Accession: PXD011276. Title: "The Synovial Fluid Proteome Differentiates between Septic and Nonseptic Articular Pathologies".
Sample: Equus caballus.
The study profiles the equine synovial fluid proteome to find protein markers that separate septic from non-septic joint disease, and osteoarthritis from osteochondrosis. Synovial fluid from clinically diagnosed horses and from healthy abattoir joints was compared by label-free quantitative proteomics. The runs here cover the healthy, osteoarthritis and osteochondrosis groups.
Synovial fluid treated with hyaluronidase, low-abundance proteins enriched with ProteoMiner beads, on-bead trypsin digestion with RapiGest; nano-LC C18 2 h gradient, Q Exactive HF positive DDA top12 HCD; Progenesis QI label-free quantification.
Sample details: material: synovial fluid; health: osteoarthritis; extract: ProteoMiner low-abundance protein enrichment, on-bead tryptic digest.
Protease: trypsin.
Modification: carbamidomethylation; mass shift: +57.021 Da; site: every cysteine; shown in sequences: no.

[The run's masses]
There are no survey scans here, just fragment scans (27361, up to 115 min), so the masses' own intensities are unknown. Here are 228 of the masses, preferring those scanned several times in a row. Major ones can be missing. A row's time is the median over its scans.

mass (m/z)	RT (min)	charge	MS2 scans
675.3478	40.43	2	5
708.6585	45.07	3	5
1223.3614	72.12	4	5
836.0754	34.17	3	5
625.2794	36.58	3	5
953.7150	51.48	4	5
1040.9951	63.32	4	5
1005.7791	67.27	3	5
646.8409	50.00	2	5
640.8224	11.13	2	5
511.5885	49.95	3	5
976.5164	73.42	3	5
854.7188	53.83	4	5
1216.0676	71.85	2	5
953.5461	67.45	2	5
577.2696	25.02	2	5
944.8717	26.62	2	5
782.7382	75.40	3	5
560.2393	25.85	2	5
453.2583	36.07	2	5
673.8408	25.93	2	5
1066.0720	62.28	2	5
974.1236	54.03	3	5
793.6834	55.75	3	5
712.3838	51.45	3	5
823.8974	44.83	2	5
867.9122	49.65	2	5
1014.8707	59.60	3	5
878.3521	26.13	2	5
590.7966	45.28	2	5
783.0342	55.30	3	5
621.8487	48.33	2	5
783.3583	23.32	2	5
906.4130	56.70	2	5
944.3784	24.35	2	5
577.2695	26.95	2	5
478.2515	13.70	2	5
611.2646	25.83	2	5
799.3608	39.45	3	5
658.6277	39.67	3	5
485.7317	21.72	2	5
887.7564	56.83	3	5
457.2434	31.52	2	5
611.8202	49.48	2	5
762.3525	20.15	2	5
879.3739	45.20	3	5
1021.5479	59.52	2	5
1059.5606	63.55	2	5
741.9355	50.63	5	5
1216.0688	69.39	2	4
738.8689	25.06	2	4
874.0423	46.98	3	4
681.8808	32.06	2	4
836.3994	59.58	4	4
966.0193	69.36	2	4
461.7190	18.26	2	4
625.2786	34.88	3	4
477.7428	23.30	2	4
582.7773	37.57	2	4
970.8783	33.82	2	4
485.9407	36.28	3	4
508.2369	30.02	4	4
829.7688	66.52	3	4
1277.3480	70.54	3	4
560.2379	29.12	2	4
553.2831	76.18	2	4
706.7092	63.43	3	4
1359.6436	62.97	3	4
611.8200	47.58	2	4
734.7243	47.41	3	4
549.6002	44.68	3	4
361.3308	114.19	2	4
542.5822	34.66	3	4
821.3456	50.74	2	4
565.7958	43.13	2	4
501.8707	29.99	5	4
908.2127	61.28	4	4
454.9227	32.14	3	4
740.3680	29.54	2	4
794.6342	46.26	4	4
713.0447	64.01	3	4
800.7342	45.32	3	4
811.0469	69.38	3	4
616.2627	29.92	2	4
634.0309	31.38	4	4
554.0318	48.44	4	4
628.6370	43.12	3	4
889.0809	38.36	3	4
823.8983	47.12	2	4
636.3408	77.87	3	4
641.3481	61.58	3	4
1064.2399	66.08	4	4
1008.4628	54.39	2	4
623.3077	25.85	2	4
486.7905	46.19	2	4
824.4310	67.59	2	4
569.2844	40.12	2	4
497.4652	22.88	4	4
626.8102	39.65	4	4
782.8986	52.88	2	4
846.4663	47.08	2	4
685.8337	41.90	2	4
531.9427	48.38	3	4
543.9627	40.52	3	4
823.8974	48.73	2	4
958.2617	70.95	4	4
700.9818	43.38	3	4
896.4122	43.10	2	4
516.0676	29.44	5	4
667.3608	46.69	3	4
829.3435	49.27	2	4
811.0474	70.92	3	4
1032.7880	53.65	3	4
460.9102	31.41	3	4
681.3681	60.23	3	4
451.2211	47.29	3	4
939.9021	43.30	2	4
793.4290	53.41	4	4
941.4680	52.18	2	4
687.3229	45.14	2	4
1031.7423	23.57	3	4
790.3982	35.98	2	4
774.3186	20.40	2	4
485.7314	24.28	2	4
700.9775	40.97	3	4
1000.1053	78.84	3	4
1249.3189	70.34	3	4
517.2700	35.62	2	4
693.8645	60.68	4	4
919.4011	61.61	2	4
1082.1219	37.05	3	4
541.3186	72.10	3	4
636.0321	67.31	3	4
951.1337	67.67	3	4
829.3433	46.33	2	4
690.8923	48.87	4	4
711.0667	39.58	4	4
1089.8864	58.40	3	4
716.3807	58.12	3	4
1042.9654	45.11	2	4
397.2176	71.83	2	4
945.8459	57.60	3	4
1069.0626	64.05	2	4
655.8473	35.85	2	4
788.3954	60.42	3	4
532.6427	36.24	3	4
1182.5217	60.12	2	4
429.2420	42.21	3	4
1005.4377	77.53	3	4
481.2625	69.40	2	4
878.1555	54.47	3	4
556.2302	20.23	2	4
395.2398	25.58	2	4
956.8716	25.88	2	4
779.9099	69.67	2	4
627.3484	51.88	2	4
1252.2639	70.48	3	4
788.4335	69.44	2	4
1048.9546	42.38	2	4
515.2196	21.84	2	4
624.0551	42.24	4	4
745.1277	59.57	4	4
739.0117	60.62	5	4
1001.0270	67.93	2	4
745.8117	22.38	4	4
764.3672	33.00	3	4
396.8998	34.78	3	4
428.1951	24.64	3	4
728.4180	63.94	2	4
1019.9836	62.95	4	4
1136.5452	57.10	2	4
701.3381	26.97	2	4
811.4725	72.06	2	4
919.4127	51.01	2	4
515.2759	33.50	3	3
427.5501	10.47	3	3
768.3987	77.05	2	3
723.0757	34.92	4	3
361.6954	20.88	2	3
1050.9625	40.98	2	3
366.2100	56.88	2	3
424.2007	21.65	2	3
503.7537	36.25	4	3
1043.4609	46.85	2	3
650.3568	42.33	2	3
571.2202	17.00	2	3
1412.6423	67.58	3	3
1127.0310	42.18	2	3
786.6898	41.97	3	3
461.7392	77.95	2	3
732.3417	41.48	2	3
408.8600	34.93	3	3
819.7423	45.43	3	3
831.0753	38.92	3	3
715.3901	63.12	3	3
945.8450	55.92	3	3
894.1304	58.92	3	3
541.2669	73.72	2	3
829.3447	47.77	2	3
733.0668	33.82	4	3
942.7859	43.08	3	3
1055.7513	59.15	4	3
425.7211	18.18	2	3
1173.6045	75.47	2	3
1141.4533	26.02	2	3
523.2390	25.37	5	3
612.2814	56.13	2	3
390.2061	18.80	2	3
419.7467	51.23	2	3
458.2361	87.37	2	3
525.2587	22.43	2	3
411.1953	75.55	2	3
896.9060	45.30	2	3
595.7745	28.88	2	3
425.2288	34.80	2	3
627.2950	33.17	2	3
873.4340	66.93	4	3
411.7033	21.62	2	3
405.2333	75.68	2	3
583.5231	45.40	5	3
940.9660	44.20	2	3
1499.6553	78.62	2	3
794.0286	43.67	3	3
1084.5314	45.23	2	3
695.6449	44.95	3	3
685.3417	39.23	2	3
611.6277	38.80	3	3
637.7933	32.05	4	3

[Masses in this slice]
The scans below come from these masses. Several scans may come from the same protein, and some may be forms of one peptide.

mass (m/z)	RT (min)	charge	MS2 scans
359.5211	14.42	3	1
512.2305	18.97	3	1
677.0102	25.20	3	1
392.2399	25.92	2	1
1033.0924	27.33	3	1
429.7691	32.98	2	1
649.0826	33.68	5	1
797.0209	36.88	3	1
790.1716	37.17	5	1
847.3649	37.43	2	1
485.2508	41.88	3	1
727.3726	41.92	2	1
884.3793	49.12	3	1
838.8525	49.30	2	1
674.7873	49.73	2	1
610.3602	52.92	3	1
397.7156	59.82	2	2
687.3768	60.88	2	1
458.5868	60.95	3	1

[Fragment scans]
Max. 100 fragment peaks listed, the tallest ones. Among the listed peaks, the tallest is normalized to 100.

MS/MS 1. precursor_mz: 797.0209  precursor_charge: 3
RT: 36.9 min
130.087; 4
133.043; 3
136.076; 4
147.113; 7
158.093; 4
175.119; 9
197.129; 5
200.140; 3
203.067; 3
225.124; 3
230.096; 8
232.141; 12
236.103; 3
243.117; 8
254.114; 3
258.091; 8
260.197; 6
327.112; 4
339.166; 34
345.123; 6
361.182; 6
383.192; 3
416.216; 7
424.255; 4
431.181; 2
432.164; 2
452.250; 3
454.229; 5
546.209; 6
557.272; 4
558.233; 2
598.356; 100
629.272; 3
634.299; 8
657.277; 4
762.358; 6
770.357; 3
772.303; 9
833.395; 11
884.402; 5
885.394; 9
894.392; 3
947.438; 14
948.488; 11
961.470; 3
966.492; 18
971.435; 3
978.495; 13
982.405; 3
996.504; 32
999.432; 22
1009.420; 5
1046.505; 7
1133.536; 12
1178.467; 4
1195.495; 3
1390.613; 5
Plausible peptides: {"NCRN(+0.98)PELNPCSVNAQCIEGR": "uncertain, 60%", "N(+0.98)CRNPELNPCSVNAQCIEGR": "uncertain, 40%"}
Same sequence; the site is what is uncertain.
From: Thrombospondin-4 (THBS4, F7E0P3)
Annotated peaks for the first candidate: 175.119 (y1), 232.141 (y2), 361.182 (y3), 634.299 (y5), 762.358 (y6), 833.395 (y7), 947.438 (y8), 1046.505 (y9), 1133.536 (y10), 1390.613 (y12), 431.181 (b3), 546.209 (b4), 772.303 (b6), 885.394 (b7), 999.432 (b8), 158.093 (y1-NH3), 971.435 (y17-NH3(2+)), 982.405 (b8-NH3), 327.112 (int. PCS-H2O), 345.123 (int. PCS), 432.164 (int. CRN(+0.98)), 454.229 (int. PELN), 558.233 (int. PCSVN), 629.272 (int. PCSVNA), 133.043 (imm C(cam))

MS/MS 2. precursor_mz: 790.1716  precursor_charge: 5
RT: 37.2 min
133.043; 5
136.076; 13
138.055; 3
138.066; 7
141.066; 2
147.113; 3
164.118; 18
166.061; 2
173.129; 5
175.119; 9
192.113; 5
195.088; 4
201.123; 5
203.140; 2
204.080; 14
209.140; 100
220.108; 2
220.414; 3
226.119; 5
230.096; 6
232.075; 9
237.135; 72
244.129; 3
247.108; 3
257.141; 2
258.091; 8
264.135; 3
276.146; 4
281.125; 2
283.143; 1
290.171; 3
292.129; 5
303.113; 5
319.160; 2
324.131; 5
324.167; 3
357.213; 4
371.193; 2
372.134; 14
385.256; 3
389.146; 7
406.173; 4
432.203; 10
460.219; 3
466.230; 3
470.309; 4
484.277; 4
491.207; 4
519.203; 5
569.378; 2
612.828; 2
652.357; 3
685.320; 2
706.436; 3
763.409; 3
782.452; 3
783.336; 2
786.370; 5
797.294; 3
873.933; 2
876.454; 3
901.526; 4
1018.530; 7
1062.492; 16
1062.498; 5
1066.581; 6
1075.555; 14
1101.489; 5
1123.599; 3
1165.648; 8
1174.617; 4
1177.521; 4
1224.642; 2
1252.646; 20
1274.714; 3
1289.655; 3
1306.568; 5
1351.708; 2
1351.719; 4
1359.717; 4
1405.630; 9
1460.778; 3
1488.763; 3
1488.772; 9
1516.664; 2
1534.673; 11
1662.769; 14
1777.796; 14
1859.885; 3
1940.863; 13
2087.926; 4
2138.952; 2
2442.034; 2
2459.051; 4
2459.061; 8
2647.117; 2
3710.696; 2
Plausible peptides: {"HVSLLRPSQFHGEPCNFYDKEVEDCVTNRPCR": "secure, 99%"}
From: Complement component C8 beta chain (C8B, A0A3Q2LBD1)
Annotated peaks: 175.119 (y1), 432.203 (y3), 1062.492 (y8), 1177.521 (y9), 1306.568 (y10), 1405.630 (y11), 1534.673 (y12), 1662.769 (y13), 1777.796 (y14), 1940.863 (y15), 2087.926 (y16), 1101.489 (y17(2+)), 2459.051 (y19), 3710.696 (y30), 237.135 (b2), 324.167 (b3), 706.436 (b6), 1165.648 (b10), 1359.717 (b12), 1488.772 (b13), 1859.885 (b16), 685.320 (y5-NH3), 786.370 (y6-NH3), 1516.664 (y12-H2O), 2442.034 (y19-NH3), 209.140 (a2), 1460.778 (a13), 173.129 (int. SL-CO), 195.088 (int. HG), 201.123 (int. SL), 230.096 (int. PC-CO), 244.129 (int. DK), 258.091 (int. PC), 324.131 (int. HGE), 357.213 (int. KEV), 372.134 (int. PCN), 460.219 (int. PSQF), 470.309 (int. SLLR), 519.203 (int. PCNF), 797.294 (int. PCNFYD), 133.043 (imm C(cam)), 136.076 (imm Y)
Likely also present: QYNVGPSASQYPLR, charge 2, m/z 790.40; its peaks: 292.129 (b2), 385.256 (y3), 406.173 (b3), 763.409 (y6), 1018.530 (y9), 1075.555 (y10), 1174.617 (y11)

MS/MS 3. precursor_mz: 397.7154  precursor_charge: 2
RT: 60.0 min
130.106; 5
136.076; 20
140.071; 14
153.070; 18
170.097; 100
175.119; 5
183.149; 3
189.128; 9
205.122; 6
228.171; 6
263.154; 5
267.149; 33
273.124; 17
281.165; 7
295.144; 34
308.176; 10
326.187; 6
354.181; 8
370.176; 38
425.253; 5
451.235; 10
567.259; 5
Plausible peptides: no confident match

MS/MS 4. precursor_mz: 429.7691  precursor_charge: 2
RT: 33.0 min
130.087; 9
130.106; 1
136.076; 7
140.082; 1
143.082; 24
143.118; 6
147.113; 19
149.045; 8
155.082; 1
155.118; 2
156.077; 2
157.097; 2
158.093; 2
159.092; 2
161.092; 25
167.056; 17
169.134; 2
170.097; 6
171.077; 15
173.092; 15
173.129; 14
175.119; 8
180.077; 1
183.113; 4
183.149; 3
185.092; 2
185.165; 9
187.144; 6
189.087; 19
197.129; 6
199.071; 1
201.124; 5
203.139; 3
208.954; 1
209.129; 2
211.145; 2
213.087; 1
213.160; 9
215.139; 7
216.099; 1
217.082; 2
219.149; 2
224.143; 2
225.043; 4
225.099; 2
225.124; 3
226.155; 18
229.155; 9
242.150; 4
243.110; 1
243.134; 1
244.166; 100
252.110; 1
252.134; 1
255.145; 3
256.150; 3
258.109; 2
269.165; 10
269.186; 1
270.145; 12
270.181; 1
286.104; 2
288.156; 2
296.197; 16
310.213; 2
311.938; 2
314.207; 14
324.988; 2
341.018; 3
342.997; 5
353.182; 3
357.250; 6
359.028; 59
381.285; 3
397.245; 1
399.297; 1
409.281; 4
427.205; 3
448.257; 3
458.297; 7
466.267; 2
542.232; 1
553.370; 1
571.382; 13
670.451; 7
Plausible peptides: {"STVLTIPK": "secure, 99%"}
From: Coagulation factor XIII A chain (F13A1, F6UZI2)
Annotated peaks: 147.113 (y1), 244.166 (y2), 357.250 (y3), 458.297 (y4), 571.382 (y5), 670.451 (y6), 189.087 (b2), 288.156 (b3), 130.087 (y1-NH3), 226.155 (y2-H2O), 553.370 (y5-H2O), 171.077 (b2-H2O), 270.145 (b3-H2O), 161.092 (a2), 296.197 (int. TVL-H2O), 314.207 (int. TVL)

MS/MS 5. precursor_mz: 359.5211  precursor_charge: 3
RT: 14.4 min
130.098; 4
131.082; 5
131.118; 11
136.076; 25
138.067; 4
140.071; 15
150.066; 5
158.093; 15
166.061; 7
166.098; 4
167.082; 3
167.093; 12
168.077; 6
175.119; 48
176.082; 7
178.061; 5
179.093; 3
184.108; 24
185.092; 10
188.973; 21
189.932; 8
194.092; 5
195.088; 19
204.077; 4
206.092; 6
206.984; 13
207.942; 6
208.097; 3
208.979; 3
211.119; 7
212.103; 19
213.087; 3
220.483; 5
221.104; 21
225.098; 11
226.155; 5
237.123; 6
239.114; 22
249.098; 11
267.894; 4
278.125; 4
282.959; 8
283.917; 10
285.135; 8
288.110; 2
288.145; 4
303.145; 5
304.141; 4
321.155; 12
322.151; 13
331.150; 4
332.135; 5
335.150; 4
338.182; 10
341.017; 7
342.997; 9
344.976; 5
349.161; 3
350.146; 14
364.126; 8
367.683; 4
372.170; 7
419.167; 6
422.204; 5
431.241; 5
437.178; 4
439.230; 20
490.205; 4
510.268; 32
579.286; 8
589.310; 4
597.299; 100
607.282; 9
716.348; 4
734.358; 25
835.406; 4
Plausible peptides: {"IQTHSATYR": "secure, 99%"}
From: Coagulation factor XIII B chain (F13B, A0A9L0S2P1)
Annotated peaks: 175.119 (y1), 338.182 (y2), 439.230 (y3), 510.268 (y4), 597.299 (y5), 734.358 (y6), 367.683 (y6(2+)), 835.406 (y7), 158.093 (y1-NH3), 321.155 (y2-NH3), 422.204 (y3-NH3), 579.286 (y5-H2O), 716.348 (y6-H2O), 136.076 (imm Y)

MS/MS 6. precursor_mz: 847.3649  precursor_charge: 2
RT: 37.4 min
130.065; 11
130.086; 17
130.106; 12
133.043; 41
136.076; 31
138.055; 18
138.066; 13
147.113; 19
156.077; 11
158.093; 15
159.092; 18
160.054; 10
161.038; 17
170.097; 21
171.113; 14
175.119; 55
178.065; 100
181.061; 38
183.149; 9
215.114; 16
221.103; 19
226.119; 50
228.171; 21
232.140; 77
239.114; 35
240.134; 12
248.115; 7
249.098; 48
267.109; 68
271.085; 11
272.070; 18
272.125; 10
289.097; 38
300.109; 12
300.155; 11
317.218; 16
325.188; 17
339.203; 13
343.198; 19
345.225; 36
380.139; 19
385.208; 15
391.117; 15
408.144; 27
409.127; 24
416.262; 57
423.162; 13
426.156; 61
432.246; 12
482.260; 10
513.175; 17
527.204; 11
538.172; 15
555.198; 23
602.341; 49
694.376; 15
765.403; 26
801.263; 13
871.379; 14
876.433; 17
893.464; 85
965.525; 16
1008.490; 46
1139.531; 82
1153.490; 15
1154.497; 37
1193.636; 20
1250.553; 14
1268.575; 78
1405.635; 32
Plausible peptides: {"CQHEMDQYWAIGR": "secure, 99%"}
From: Complement component C8 beta chain (C8B, A0A3Q2LBD1)
Annotated peaks: 175.119 (y1), 232.140 (y2), 345.225 (y3), 416.262 (y4), 602.341 (y5), 765.403 (y6), 893.464 (y7), 1008.490 (y8), 1139.531 (y9), 1268.575 (y10), 1405.635 (y11), 289.097 (b2), 426.156 (b3), 555.198 (b4), 801.263 (b6), 158.093 (y1-NH3), 215.114 (y2-NH3), 876.433 (y7-NH3), 1250.553 (y10-H2O), 271.085 (b2-H2O), 272.070 (b2-NH3), 408.144 (b3-H2O), 409.127 (b3-NH3), 538.172 (b4-NH3), 133.043 (a1), 527.204 (a4), 171.113 (int. IG), 239.114 (int. HE-CO), 249.098 (int. HE-H2O), 267.109 (int. HE), 513.175 (int. HEMD), 136.076 (imm Y), 159.092 (imm W)

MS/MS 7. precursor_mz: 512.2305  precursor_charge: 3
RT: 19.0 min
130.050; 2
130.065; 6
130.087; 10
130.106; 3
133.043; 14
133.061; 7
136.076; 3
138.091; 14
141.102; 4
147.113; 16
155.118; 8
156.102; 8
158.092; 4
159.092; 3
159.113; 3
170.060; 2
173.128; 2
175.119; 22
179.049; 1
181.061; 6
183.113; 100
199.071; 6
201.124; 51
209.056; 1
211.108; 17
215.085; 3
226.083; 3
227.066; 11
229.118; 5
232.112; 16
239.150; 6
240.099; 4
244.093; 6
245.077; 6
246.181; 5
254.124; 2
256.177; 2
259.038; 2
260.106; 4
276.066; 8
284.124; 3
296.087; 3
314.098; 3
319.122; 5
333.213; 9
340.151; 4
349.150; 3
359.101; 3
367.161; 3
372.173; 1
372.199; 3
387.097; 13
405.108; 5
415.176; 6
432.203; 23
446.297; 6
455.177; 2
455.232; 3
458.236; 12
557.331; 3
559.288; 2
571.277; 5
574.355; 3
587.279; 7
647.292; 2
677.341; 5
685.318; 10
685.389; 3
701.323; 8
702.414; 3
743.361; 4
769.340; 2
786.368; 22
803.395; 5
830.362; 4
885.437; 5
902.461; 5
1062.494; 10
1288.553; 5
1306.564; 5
Relative to scan 2, the neutral mass is about 2412.15 Da lighter. The peaks in common include scan 2's y1, y3, y8 and y10.
Plausible peptides: {"EVEDCVTNRPCR": "secure, 99%"}
From: Complement component C8 beta chain (C8B, A0A3Q2LBD1)
Annotated peaks: 175.119 (y1), 432.203 (y3), 803.395 (y6), 902.461 (y7), 1062.494 (y8), 1306.564 (y10), 229.118 (b2), 158.092 (y1-NH3), 415.176 (y3-NH3), 571.277 (y4-NH3), 685.318 (y5-NH3), 786.368 (y6-NH3), 885.437 (y7-NH3), 1288.553 (y10-H2O), 211.108 (b2-H2O), 340.151 (b3-H2O), 455.177 (b4-H2O), 201.124 (a2), 372.199 (int. TNR), 387.097 (int. EDC-H2O), 405.108 (int. EDC), 133.043 (imm C(cam))
Likely also present: VRSDENEQQLSVK, charge 3, m/z 511.26; its peaks: 147.113 (y1), 246.181 (y2), 256.177 (b2), 333.213 (y3), 446.297 (y4), 458.236 (b4), 574.355 (y5), 587.279 (b5), 701.323 (b6), 702.414 (y6), 830.362 (b7)

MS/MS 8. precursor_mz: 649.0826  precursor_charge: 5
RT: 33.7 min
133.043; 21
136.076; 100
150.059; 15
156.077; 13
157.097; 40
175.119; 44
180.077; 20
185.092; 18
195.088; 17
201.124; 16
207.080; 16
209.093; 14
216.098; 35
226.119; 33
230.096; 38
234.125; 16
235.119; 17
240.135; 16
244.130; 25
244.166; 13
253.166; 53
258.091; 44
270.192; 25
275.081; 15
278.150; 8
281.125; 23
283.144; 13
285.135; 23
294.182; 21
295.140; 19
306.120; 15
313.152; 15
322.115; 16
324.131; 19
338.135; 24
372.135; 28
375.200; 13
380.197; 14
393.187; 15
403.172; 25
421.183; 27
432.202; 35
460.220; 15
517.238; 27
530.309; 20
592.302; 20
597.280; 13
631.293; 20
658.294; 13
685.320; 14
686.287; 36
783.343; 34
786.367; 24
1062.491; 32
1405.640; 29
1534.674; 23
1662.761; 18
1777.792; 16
Against scan 2, this peptide measures about 705.45 Da lighter. Recurring here: scan 2's y1, y3, y8, y11, y12, y13 and y14. Shifted by that mass: that scan's b13 to 783.343 (b7 here).
Plausible peptides: {"PSQFHGEPCNFYDKEVEDCVTNRPCR": "probable, 90%"}
From: Complement component C8 beta chain (C8B, A0A3Q2LBD1)
Annotated peaks: 175.119 (y1), 432.202 (y3), 1062.491 (y8), 1405.640 (y11), 1534.674 (y12), 1662.761 (y13), 1777.792 (y14), 185.092 (b2), 313.152 (b3), 460.220 (b4), 597.280 (b5), 783.343 (b7), 685.320 (y5-NH3), 786.367 (y6-NH3), 295.140 (b3-H2O), 157.097 (a2), 306.120 (int. HGE-H2O), 324.131 (int. HGE), 372.135 (int. PCN), 421.183 (int. HGEP), 133.043 (imm C(cam)), 136.076 (imm Y)

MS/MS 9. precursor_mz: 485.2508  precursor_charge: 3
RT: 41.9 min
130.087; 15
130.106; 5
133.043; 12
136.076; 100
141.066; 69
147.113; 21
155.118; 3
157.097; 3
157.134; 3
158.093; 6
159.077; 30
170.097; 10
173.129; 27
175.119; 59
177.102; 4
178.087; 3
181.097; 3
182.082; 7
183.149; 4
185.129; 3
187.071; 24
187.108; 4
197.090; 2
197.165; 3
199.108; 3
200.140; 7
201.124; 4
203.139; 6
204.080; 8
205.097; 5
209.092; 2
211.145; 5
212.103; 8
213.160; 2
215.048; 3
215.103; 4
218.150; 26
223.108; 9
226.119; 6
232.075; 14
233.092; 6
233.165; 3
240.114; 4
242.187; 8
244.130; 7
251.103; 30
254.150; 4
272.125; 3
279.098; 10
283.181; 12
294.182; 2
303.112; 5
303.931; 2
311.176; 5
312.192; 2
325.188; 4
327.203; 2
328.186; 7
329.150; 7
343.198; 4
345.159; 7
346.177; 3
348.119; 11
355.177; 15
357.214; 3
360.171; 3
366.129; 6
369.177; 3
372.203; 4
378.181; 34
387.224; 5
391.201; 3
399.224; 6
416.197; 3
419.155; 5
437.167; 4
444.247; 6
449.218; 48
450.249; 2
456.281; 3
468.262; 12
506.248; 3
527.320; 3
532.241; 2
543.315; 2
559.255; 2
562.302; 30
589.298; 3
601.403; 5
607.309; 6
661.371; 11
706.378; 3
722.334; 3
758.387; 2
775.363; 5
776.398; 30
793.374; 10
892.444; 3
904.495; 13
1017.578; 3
Plausible peptides: {"ADYSLKDVLACAK": "secure, 99%"}
From: Complement component C8 beta chain (C8B, A0A3Q2LBD1)
Annotated peaks: 147.113 (y1), 218.150 (y2), 378.181 (y3), 449.218 (y4), 562.302 (y5), 661.371 (y6), 776.398 (y7), 904.495 (y8), 1017.578 (y9), 187.071 (b2), 437.167 (b4), 793.374 (b7), 892.444 (b8), 130.087 (y1-NH3), 200.140 (y2-H2O), 201.124 (y2-NH3), 360.171 (y3-H2O), 758.387 (y7-H2O), 419.155 (b4-H2O), 532.241 (b5-H2O), 775.363 (b7-H2O), 159.077 (a2), 157.134 (int. LA-CO), 185.129 (int. LA), 187.108 (int. DV-CO), 204.080 (int. AC-CO), 213.160 (int. VL), 215.103 (int. DV), 223.108 (int. YS-CO), 232.075 (int. AC), 233.092 (int. YS-H2O), 242.187 (int. LK), 244.130 (int. KD), 251.103 (int. YS), 279.098 (int. DY), 303.112 (int. ACA), 328.186 (int. DVL), 343.198 (int. KDV), 345.159 (int. LAC), 348.119 (int. DYS-H2O), 357.214 (int. LKD), 366.129 (int. DYS), 399.224 (int. DVLA), 416.197 (int. LACA), 444.247 (int. SLKD), 456.281 (int. LKDV), 133.043 (imm C(cam)), 136.076 (imm Y)

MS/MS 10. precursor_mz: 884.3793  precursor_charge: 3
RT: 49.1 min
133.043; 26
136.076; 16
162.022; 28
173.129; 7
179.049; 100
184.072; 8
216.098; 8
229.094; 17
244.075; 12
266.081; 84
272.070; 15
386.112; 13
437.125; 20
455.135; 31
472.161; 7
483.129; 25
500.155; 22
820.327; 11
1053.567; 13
Plausible peptides: {"(-17.03)-QCNNPPPQNGGRPCWGPAAETLSC": "uncertain, 60%", "anything else": "uncertain, 40%"}
From: Complement component C8 beta chain (C8B, A0A3Q2LBD1), if the peptide is right
Annotated peaks: 179.049 (y1), 266.081 (y2), 272.070 (b2), 386.112 (b3), 500.155 (b4), 483.129 (b4-NH3), 244.075 (a2), 472.161 (a4), 229.094 (int. NN), 133.043 (imm C(cam))

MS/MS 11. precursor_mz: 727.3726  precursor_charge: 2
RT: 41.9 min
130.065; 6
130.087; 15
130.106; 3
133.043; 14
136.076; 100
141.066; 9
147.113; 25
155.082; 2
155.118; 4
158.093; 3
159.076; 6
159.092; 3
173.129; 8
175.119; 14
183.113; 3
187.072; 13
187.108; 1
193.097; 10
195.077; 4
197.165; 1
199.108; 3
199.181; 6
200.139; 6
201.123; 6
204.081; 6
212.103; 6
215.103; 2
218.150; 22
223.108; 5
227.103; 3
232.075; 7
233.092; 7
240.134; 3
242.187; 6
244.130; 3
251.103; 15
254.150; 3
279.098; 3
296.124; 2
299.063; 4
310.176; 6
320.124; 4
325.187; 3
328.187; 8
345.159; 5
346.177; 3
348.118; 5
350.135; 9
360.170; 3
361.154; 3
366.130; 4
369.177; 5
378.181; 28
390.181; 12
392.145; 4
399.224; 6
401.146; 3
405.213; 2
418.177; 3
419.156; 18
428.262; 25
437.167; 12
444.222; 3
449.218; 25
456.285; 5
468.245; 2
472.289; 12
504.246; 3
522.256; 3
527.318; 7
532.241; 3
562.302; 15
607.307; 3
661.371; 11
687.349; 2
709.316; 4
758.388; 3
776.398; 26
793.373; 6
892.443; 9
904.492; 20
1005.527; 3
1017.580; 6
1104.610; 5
The same neutral mass as scan 9, in a different charge state and at about the same time. Shared peaks include that scan's y2, y3, y4, y5, y6, y7, y8 and y9.
Plausible peptides: {"ADYSLKDVLACAK": "secure, 99%"}
From: Complement component C8 beta chain (C8B, A0A3Q2LBD1)
Annotated peaks: 147.113 (y1), 218.150 (y2), 378.181 (y3), 449.218 (y4), 562.302 (y5), 661.371 (y6), 776.398 (y7), 904.492 (y8), 1017.580 (y9), 1104.610 (y10), 187.072 (b2), 350.135 (b3), 437.167 (b4), 793.373 (b7), 892.443 (b8), 1005.527 (b9), 130.087 (y1-NH3), 200.139 (y2-H2O), 201.123 (y2-NH3), 360.170 (y3-H2O), 361.154 (y3-NH3), 758.388 (y7-H2O), 419.156 (b4-H2O), 532.241 (b5-H2O), 159.076 (a2), 187.108 (int. DV-CO), 204.081 (int. AC-CO), 215.103 (int. DV), 223.108 (int. YS-CO), 232.075 (int. AC), 233.092 (int. YS-H2O), 242.187 (int. LK), 244.130 (int. KD), 251.103 (int. YS), 279.098 (int. DY), 328.187 (int. DVL), 345.159 (int. LAC), 348.118 (int. DYS-H2O), 366.130 (int. DYS), 399.224 (int. DVLA), 456.285 (int. LKDV), 133.043 (imm C(cam)), 136.076 (imm Y)

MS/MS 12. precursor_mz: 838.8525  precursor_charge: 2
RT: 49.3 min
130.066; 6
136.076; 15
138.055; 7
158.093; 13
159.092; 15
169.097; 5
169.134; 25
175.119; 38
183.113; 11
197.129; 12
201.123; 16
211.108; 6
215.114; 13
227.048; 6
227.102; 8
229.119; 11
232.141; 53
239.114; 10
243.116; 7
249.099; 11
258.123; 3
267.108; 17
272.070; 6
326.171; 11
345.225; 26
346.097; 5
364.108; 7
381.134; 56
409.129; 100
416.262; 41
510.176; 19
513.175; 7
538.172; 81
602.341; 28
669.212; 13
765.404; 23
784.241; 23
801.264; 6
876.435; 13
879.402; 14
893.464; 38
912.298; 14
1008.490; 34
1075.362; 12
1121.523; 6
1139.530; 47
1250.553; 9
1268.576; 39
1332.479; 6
Compared with scan 6, this peptide measures about 17.02 Da lighter. The peaks in common include that scan's y3, y4, y5, y6, y7, y8, y9 and y10. Moved by the same mass: scan 6's b2 to 272.070, b3 to 409.129, b4 to 538.172, b6 to 784.241.
Plausible peptides: {"CQ(-17.03)HEMDQYWAIGR": "favoured, 75%", "anything else": "outside chance, 25%"}
From: Complement component C8 beta chain (C8B, A0A3Q2LBD1), if the peptide is right
Annotated peaks: 175.119 (y1), 232.141 (y2), 345.225 (y3), 416.262 (y4), 602.341 (y5), 765.404 (y6), 893.464 (y7), 1008.490 (y8), 1139.530 (y9), 1268.576 (y10), 272.070 (b2), 409.129 (b3), 538.172 (b4), 669.212 (b5), 784.241 (b6), 912.298 (b7), 1075.362 (b8), 1332.479 (b10), 158.093 (y1-NH3), 215.114 (y2-NH3), 876.435 (y7-NH3), 1121.523 (y9-H2O), 1250.553 (y10-H2O), 381.134 (a3), 510.176 (a4), 239.114 (int. HE-CO), 249.099 (int. Q(-17.03)H), 258.123 (int. WA), 267.108 (int. HE), 513.175 (int. HEMD), 136.076 (imm Y), 159.092 (imm W)

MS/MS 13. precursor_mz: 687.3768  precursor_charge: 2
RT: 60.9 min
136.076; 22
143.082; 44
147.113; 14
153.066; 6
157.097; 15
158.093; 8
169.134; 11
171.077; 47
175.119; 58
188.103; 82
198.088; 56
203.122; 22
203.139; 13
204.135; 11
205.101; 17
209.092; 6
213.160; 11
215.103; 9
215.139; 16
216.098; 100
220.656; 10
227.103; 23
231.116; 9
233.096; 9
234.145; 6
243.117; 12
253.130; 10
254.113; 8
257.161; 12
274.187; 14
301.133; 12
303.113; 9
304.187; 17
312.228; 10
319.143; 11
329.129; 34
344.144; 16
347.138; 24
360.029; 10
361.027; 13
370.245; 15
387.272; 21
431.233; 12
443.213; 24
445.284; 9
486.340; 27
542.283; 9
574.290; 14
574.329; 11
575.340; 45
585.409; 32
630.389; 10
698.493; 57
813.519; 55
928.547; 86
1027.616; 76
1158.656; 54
Plausible peptides: {"NTMVDDLVVLVR": "secure, 99%"}
From: Complement component C8 beta chain (C8B, A0A3Q2LBD1)
Annotated peaks: 175.119 (y1), 274.187 (y2), 387.272 (y3), 486.340 (y4), 585.409 (y5), 698.493 (y6), 813.519 (y7), 928.547 (y8), 1027.616 (y9), 1158.656 (y10), 216.098 (b2), 347.138 (b3), 158.093 (y1-NH3), 257.161 (y2-NH3), 370.245 (y3-NH3), 198.088 (b2-H2O), 329.129 (b3-H2O), 188.103 (a2), 319.143 (a3), 203.122 (int. MV-CO), 205.101 (int. TM-CO), 213.160 (int. LV), 215.103 (int. VD), 231.116 (int. MV), 233.096 (int. TM), 312.228 (int. LVV), 344.144 (int. DDL), 443.213 (int. VDDL)

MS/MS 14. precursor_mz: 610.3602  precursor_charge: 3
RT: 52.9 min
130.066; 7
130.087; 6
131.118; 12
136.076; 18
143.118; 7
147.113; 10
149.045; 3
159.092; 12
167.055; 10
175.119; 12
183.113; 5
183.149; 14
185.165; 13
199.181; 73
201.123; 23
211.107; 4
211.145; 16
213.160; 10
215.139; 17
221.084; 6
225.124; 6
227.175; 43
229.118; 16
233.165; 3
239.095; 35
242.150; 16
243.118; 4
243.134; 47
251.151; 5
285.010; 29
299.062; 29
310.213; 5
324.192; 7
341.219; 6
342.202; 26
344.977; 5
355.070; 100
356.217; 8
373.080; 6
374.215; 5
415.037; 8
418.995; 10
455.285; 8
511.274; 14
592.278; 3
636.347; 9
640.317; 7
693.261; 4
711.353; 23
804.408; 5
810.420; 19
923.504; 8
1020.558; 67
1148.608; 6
Plausible peptides: {"ILIEVLQPLVAEHQAR": "secure, 99%"}
From: Tryptophan--tRNA ligase, cytoplasmic (WARS1, A0A9L0R368)
Annotated peaks: 175.119 (y1), 374.215 (y3), 511.274 (y4), 640.317 (y5), 711.353 (y6), 810.420 (y7), 923.504 (y8), 1020.558 (y9), 1148.608 (y10), 227.175 (b2), 199.181 (a2), 310.213 (int. PLV), 324.192 (int. IEV-H2O), 341.219 (int. VLQ), 342.202 (int. IEV), 356.217 (int. LIE), 455.285 (int. LIEV)

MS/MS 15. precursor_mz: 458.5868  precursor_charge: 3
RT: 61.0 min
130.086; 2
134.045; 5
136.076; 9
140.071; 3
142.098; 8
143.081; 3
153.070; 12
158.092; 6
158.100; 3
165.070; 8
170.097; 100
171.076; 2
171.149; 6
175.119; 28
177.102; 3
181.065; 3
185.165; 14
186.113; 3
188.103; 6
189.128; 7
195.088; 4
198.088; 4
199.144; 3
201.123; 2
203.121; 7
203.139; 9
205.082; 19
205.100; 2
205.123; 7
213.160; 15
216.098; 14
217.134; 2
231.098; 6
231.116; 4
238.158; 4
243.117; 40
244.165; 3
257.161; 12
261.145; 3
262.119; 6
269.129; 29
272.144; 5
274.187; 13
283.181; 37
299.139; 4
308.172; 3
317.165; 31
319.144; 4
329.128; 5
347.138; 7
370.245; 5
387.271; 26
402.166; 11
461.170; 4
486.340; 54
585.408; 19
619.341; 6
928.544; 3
Same neutral mass as scan 13, at another charge and at about the same time. Recurring here: that scan's b2, b3, y1, y2, y3, y4, y5 and y8.
Plausible peptides: {"NTMVDDLVVLVR": "secure, 99%"}
From: Complement component C8 beta chain (C8B, A0A3Q2LBD1)
Annotated peaks: 175.119 (y1), 274.187 (y2), 387.271 (y3), 486.340 (y4), 585.408 (y5), 928.544 (y8), 216.098 (b2), 347.138 (b3), 158.092 (y1-NH3), 257.161 (y2-NH3), 370.245 (y3-NH3), 198.088 (b2-H2O), 329.128 (b3-H2O), 188.103 (a2), 319.144 (a3), 461.170 (int. MVDD)

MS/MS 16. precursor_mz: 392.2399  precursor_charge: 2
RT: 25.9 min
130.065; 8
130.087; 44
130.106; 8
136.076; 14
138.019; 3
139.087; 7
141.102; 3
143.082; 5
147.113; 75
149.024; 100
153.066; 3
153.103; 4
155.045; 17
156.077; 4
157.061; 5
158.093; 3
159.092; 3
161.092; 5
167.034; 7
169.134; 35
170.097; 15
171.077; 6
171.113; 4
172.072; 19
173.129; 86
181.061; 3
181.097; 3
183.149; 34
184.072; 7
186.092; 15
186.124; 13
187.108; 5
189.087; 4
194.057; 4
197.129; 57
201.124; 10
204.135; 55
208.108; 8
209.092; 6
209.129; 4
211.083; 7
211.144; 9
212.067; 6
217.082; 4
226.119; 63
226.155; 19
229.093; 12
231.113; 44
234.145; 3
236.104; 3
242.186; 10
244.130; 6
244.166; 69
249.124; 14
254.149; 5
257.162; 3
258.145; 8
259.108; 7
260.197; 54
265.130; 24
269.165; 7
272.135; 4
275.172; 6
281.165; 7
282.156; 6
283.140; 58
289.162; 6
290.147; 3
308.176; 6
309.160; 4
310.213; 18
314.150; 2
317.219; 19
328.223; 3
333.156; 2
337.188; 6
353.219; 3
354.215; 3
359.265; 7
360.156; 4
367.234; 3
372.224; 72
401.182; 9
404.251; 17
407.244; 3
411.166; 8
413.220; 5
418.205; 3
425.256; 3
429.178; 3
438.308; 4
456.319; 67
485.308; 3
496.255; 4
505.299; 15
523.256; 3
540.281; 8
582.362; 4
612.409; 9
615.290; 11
Plausible peptides: {"GNGVPVLK": "secure, 99%"}
From: Complement component C8 beta chain (C8B, A0A3Q2LBD1)
Annotated peaks: 147.113 (y1), 260.197 (y2), 359.265 (y3), 456.319 (y4), 612.409 (y6), 172.072 (b2), 229.093 (b3), 130.087 (y1-NH3), 242.186 (y2-H2O), 438.308 (y4-H2O), 155.045 (b2-NH3), 211.083 (b3-H2O), 212.067 (b3-NH3), 254.149 (int. GVP), 310.213 (int. PVL), 353.219 (int. GVPV)

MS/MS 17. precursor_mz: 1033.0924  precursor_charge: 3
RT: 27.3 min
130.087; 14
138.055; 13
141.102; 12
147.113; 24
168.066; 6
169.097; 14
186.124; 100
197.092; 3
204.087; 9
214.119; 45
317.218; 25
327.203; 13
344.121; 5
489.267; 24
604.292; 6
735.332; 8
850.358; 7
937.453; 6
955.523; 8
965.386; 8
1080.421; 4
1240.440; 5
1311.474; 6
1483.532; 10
Plausible peptides: {"NVLNNDQKDTDGDGKGDACDDDMDGDGIK": "probable, 90%"}
From: Thrombospondin-4 (THBS4, F7E0P3)
Annotated peaks: 147.113 (y1), 317.218 (y3), 489.267 (y5), 604.292 (y6), 735.332 (y7), 850.358 (y8), 965.386 (y9), 1080.421 (y10), 1240.440 (y11), 1311.474 (y12), 1483.532 (y14), 214.119 (b2), 327.203 (b3), 130.087 (y1-NH3), 197.092 (b2-NH3), 186.124 (a2), 344.121 (int. NND)

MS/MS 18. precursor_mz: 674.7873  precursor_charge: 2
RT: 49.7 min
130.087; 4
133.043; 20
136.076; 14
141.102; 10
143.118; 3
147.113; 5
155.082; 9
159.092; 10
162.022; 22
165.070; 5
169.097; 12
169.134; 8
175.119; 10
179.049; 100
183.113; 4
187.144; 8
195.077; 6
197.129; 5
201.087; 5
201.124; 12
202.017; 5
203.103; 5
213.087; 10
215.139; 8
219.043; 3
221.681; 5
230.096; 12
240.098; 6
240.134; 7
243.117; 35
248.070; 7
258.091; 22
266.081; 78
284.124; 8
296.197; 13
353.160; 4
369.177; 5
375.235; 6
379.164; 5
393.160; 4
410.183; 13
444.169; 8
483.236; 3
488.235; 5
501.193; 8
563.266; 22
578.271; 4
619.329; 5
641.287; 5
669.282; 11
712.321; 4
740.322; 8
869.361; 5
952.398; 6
Plausible peptides: {"PCWGPAAETLSC": "secure, 99%"}
From: Complement component C8 beta chain (C8B, A0A3Q2LBD1)
Annotated peaks: 179.049 (y1), 266.081 (y2), 379.164 (y3), 258.091 (b2), 444.169 (b3), 501.193 (b4), 669.282 (b6), 740.322 (b7), 869.361 (b8), 248.070 (y2-H2O), 952.398 (b9-H2O), 230.096 (a2), 641.287 (a6), 712.321 (a7), 141.102 (int. PA-CO), 155.082 (int. GP), 169.097 (int. PA), 183.113 (int. LS-H2O), 187.144 (int. TL-CO), 197.129 (int. TL-H2O), 201.087 (int. AE), 201.124 (int. LS), 215.139 (int. TL), 240.134 (int. PAA), 369.177 (int. PAAE), 133.043 (imm C(cam)), 159.092 (imm W)

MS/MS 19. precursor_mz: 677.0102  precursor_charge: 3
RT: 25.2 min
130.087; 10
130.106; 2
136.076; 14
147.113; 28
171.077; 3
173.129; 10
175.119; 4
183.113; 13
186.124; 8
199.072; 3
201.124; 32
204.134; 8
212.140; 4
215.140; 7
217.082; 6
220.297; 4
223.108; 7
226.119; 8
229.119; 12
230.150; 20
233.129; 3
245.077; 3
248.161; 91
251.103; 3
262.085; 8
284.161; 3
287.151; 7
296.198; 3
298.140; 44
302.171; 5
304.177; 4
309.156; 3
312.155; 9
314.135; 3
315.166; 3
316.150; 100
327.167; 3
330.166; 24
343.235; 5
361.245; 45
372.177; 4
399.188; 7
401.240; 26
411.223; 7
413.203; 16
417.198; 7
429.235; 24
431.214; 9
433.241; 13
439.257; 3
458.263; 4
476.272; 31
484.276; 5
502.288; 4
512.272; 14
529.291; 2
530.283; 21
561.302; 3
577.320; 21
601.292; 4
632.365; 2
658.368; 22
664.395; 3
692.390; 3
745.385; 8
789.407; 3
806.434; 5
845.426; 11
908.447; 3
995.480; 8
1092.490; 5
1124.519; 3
Plausible peptides: {"FRKPYNVESYSPQTQGK": "probable, 90%"}
From: Complement component C8 beta chain (C8B, A0A3Q2LBD1)
Annotated peaks: 147.113 (y1), 204.134 (y2), 433.241 (y4), 561.302 (y5), 745.385 (y7), 908.447 (y8), 995.480 (y9), 1124.519 (y10), 304.177 (b2), 692.390 (b5), 806.434 (b6), 130.087 (y1-NH3), 186.124 (y2-H2O), 315.166 (y3-NH3), 287.151 (b2-NH3), 789.407 (b6-NH3), 664.395 (a5), 136.076 (imm Y)

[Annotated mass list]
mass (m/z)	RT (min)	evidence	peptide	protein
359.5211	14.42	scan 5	IQTHSATYR	F13B
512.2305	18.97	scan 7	EVEDCVTNRPCR	C8B
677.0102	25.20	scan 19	FRKPYNVESYSPQTQGK	C8B
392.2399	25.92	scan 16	GNGVPVLK	C8B
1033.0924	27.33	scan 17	NVLNNDQKDTDGDGKGDACDDDMDGDGIK	THBS4
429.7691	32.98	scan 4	STVLTIPK	F13A1
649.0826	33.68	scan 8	PSQFHGEPCNFYDKEVEDCVTNRPCR	C8B
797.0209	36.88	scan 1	NCRN(+0.98)PELNPCSVNAQCIEGR (site uncertain)	THBS4
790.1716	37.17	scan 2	HVSLLRPSQFHGEPCNFYDKEVEDCVTNRPCR	C8B
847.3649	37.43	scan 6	CQHEMDQYWAIGR	C8B
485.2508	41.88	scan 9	ADYSLKDVLACAK	C8B
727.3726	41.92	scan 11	ADYSLKDVLACAK	C8B
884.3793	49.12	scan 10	(-17.03)-QCNNPPPQNGGRPCWGPAAETLSC (uncertain)	C8B, if the peptide is right
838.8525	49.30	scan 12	CQ(-17.03)HEMDQYWAIGR (uncertain)	C8B, if the peptide is right
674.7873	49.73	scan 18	PCWGPAAETLSC	C8B
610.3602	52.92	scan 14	ILIEVLQPLVAEHQAR	WARS1
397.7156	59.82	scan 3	unassigned	-
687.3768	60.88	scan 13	NTMVDDLVVLVR	C8B
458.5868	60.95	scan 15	NTMVDDLVVLVR	C8B

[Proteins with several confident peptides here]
- Scans 1 and 17: 2 peptides of Thrombospondin-4 (THBS4, F7E0P3). These scans cover residues 423-442 and 548-576 of its 961 residues.
- Scans 2, 6, 7, 8, 9, 11, 13, 15, 16, 18 and 19: 9 peptides of Complement component C8 beta chain (C8B, A0A3Q2LBD1). These scans cover residues 86-117, 162-174, 210-226, 368-380, 417-428, 510-517 and 579-590 of its 590 residues. Scans 10 and 12 may belong here too.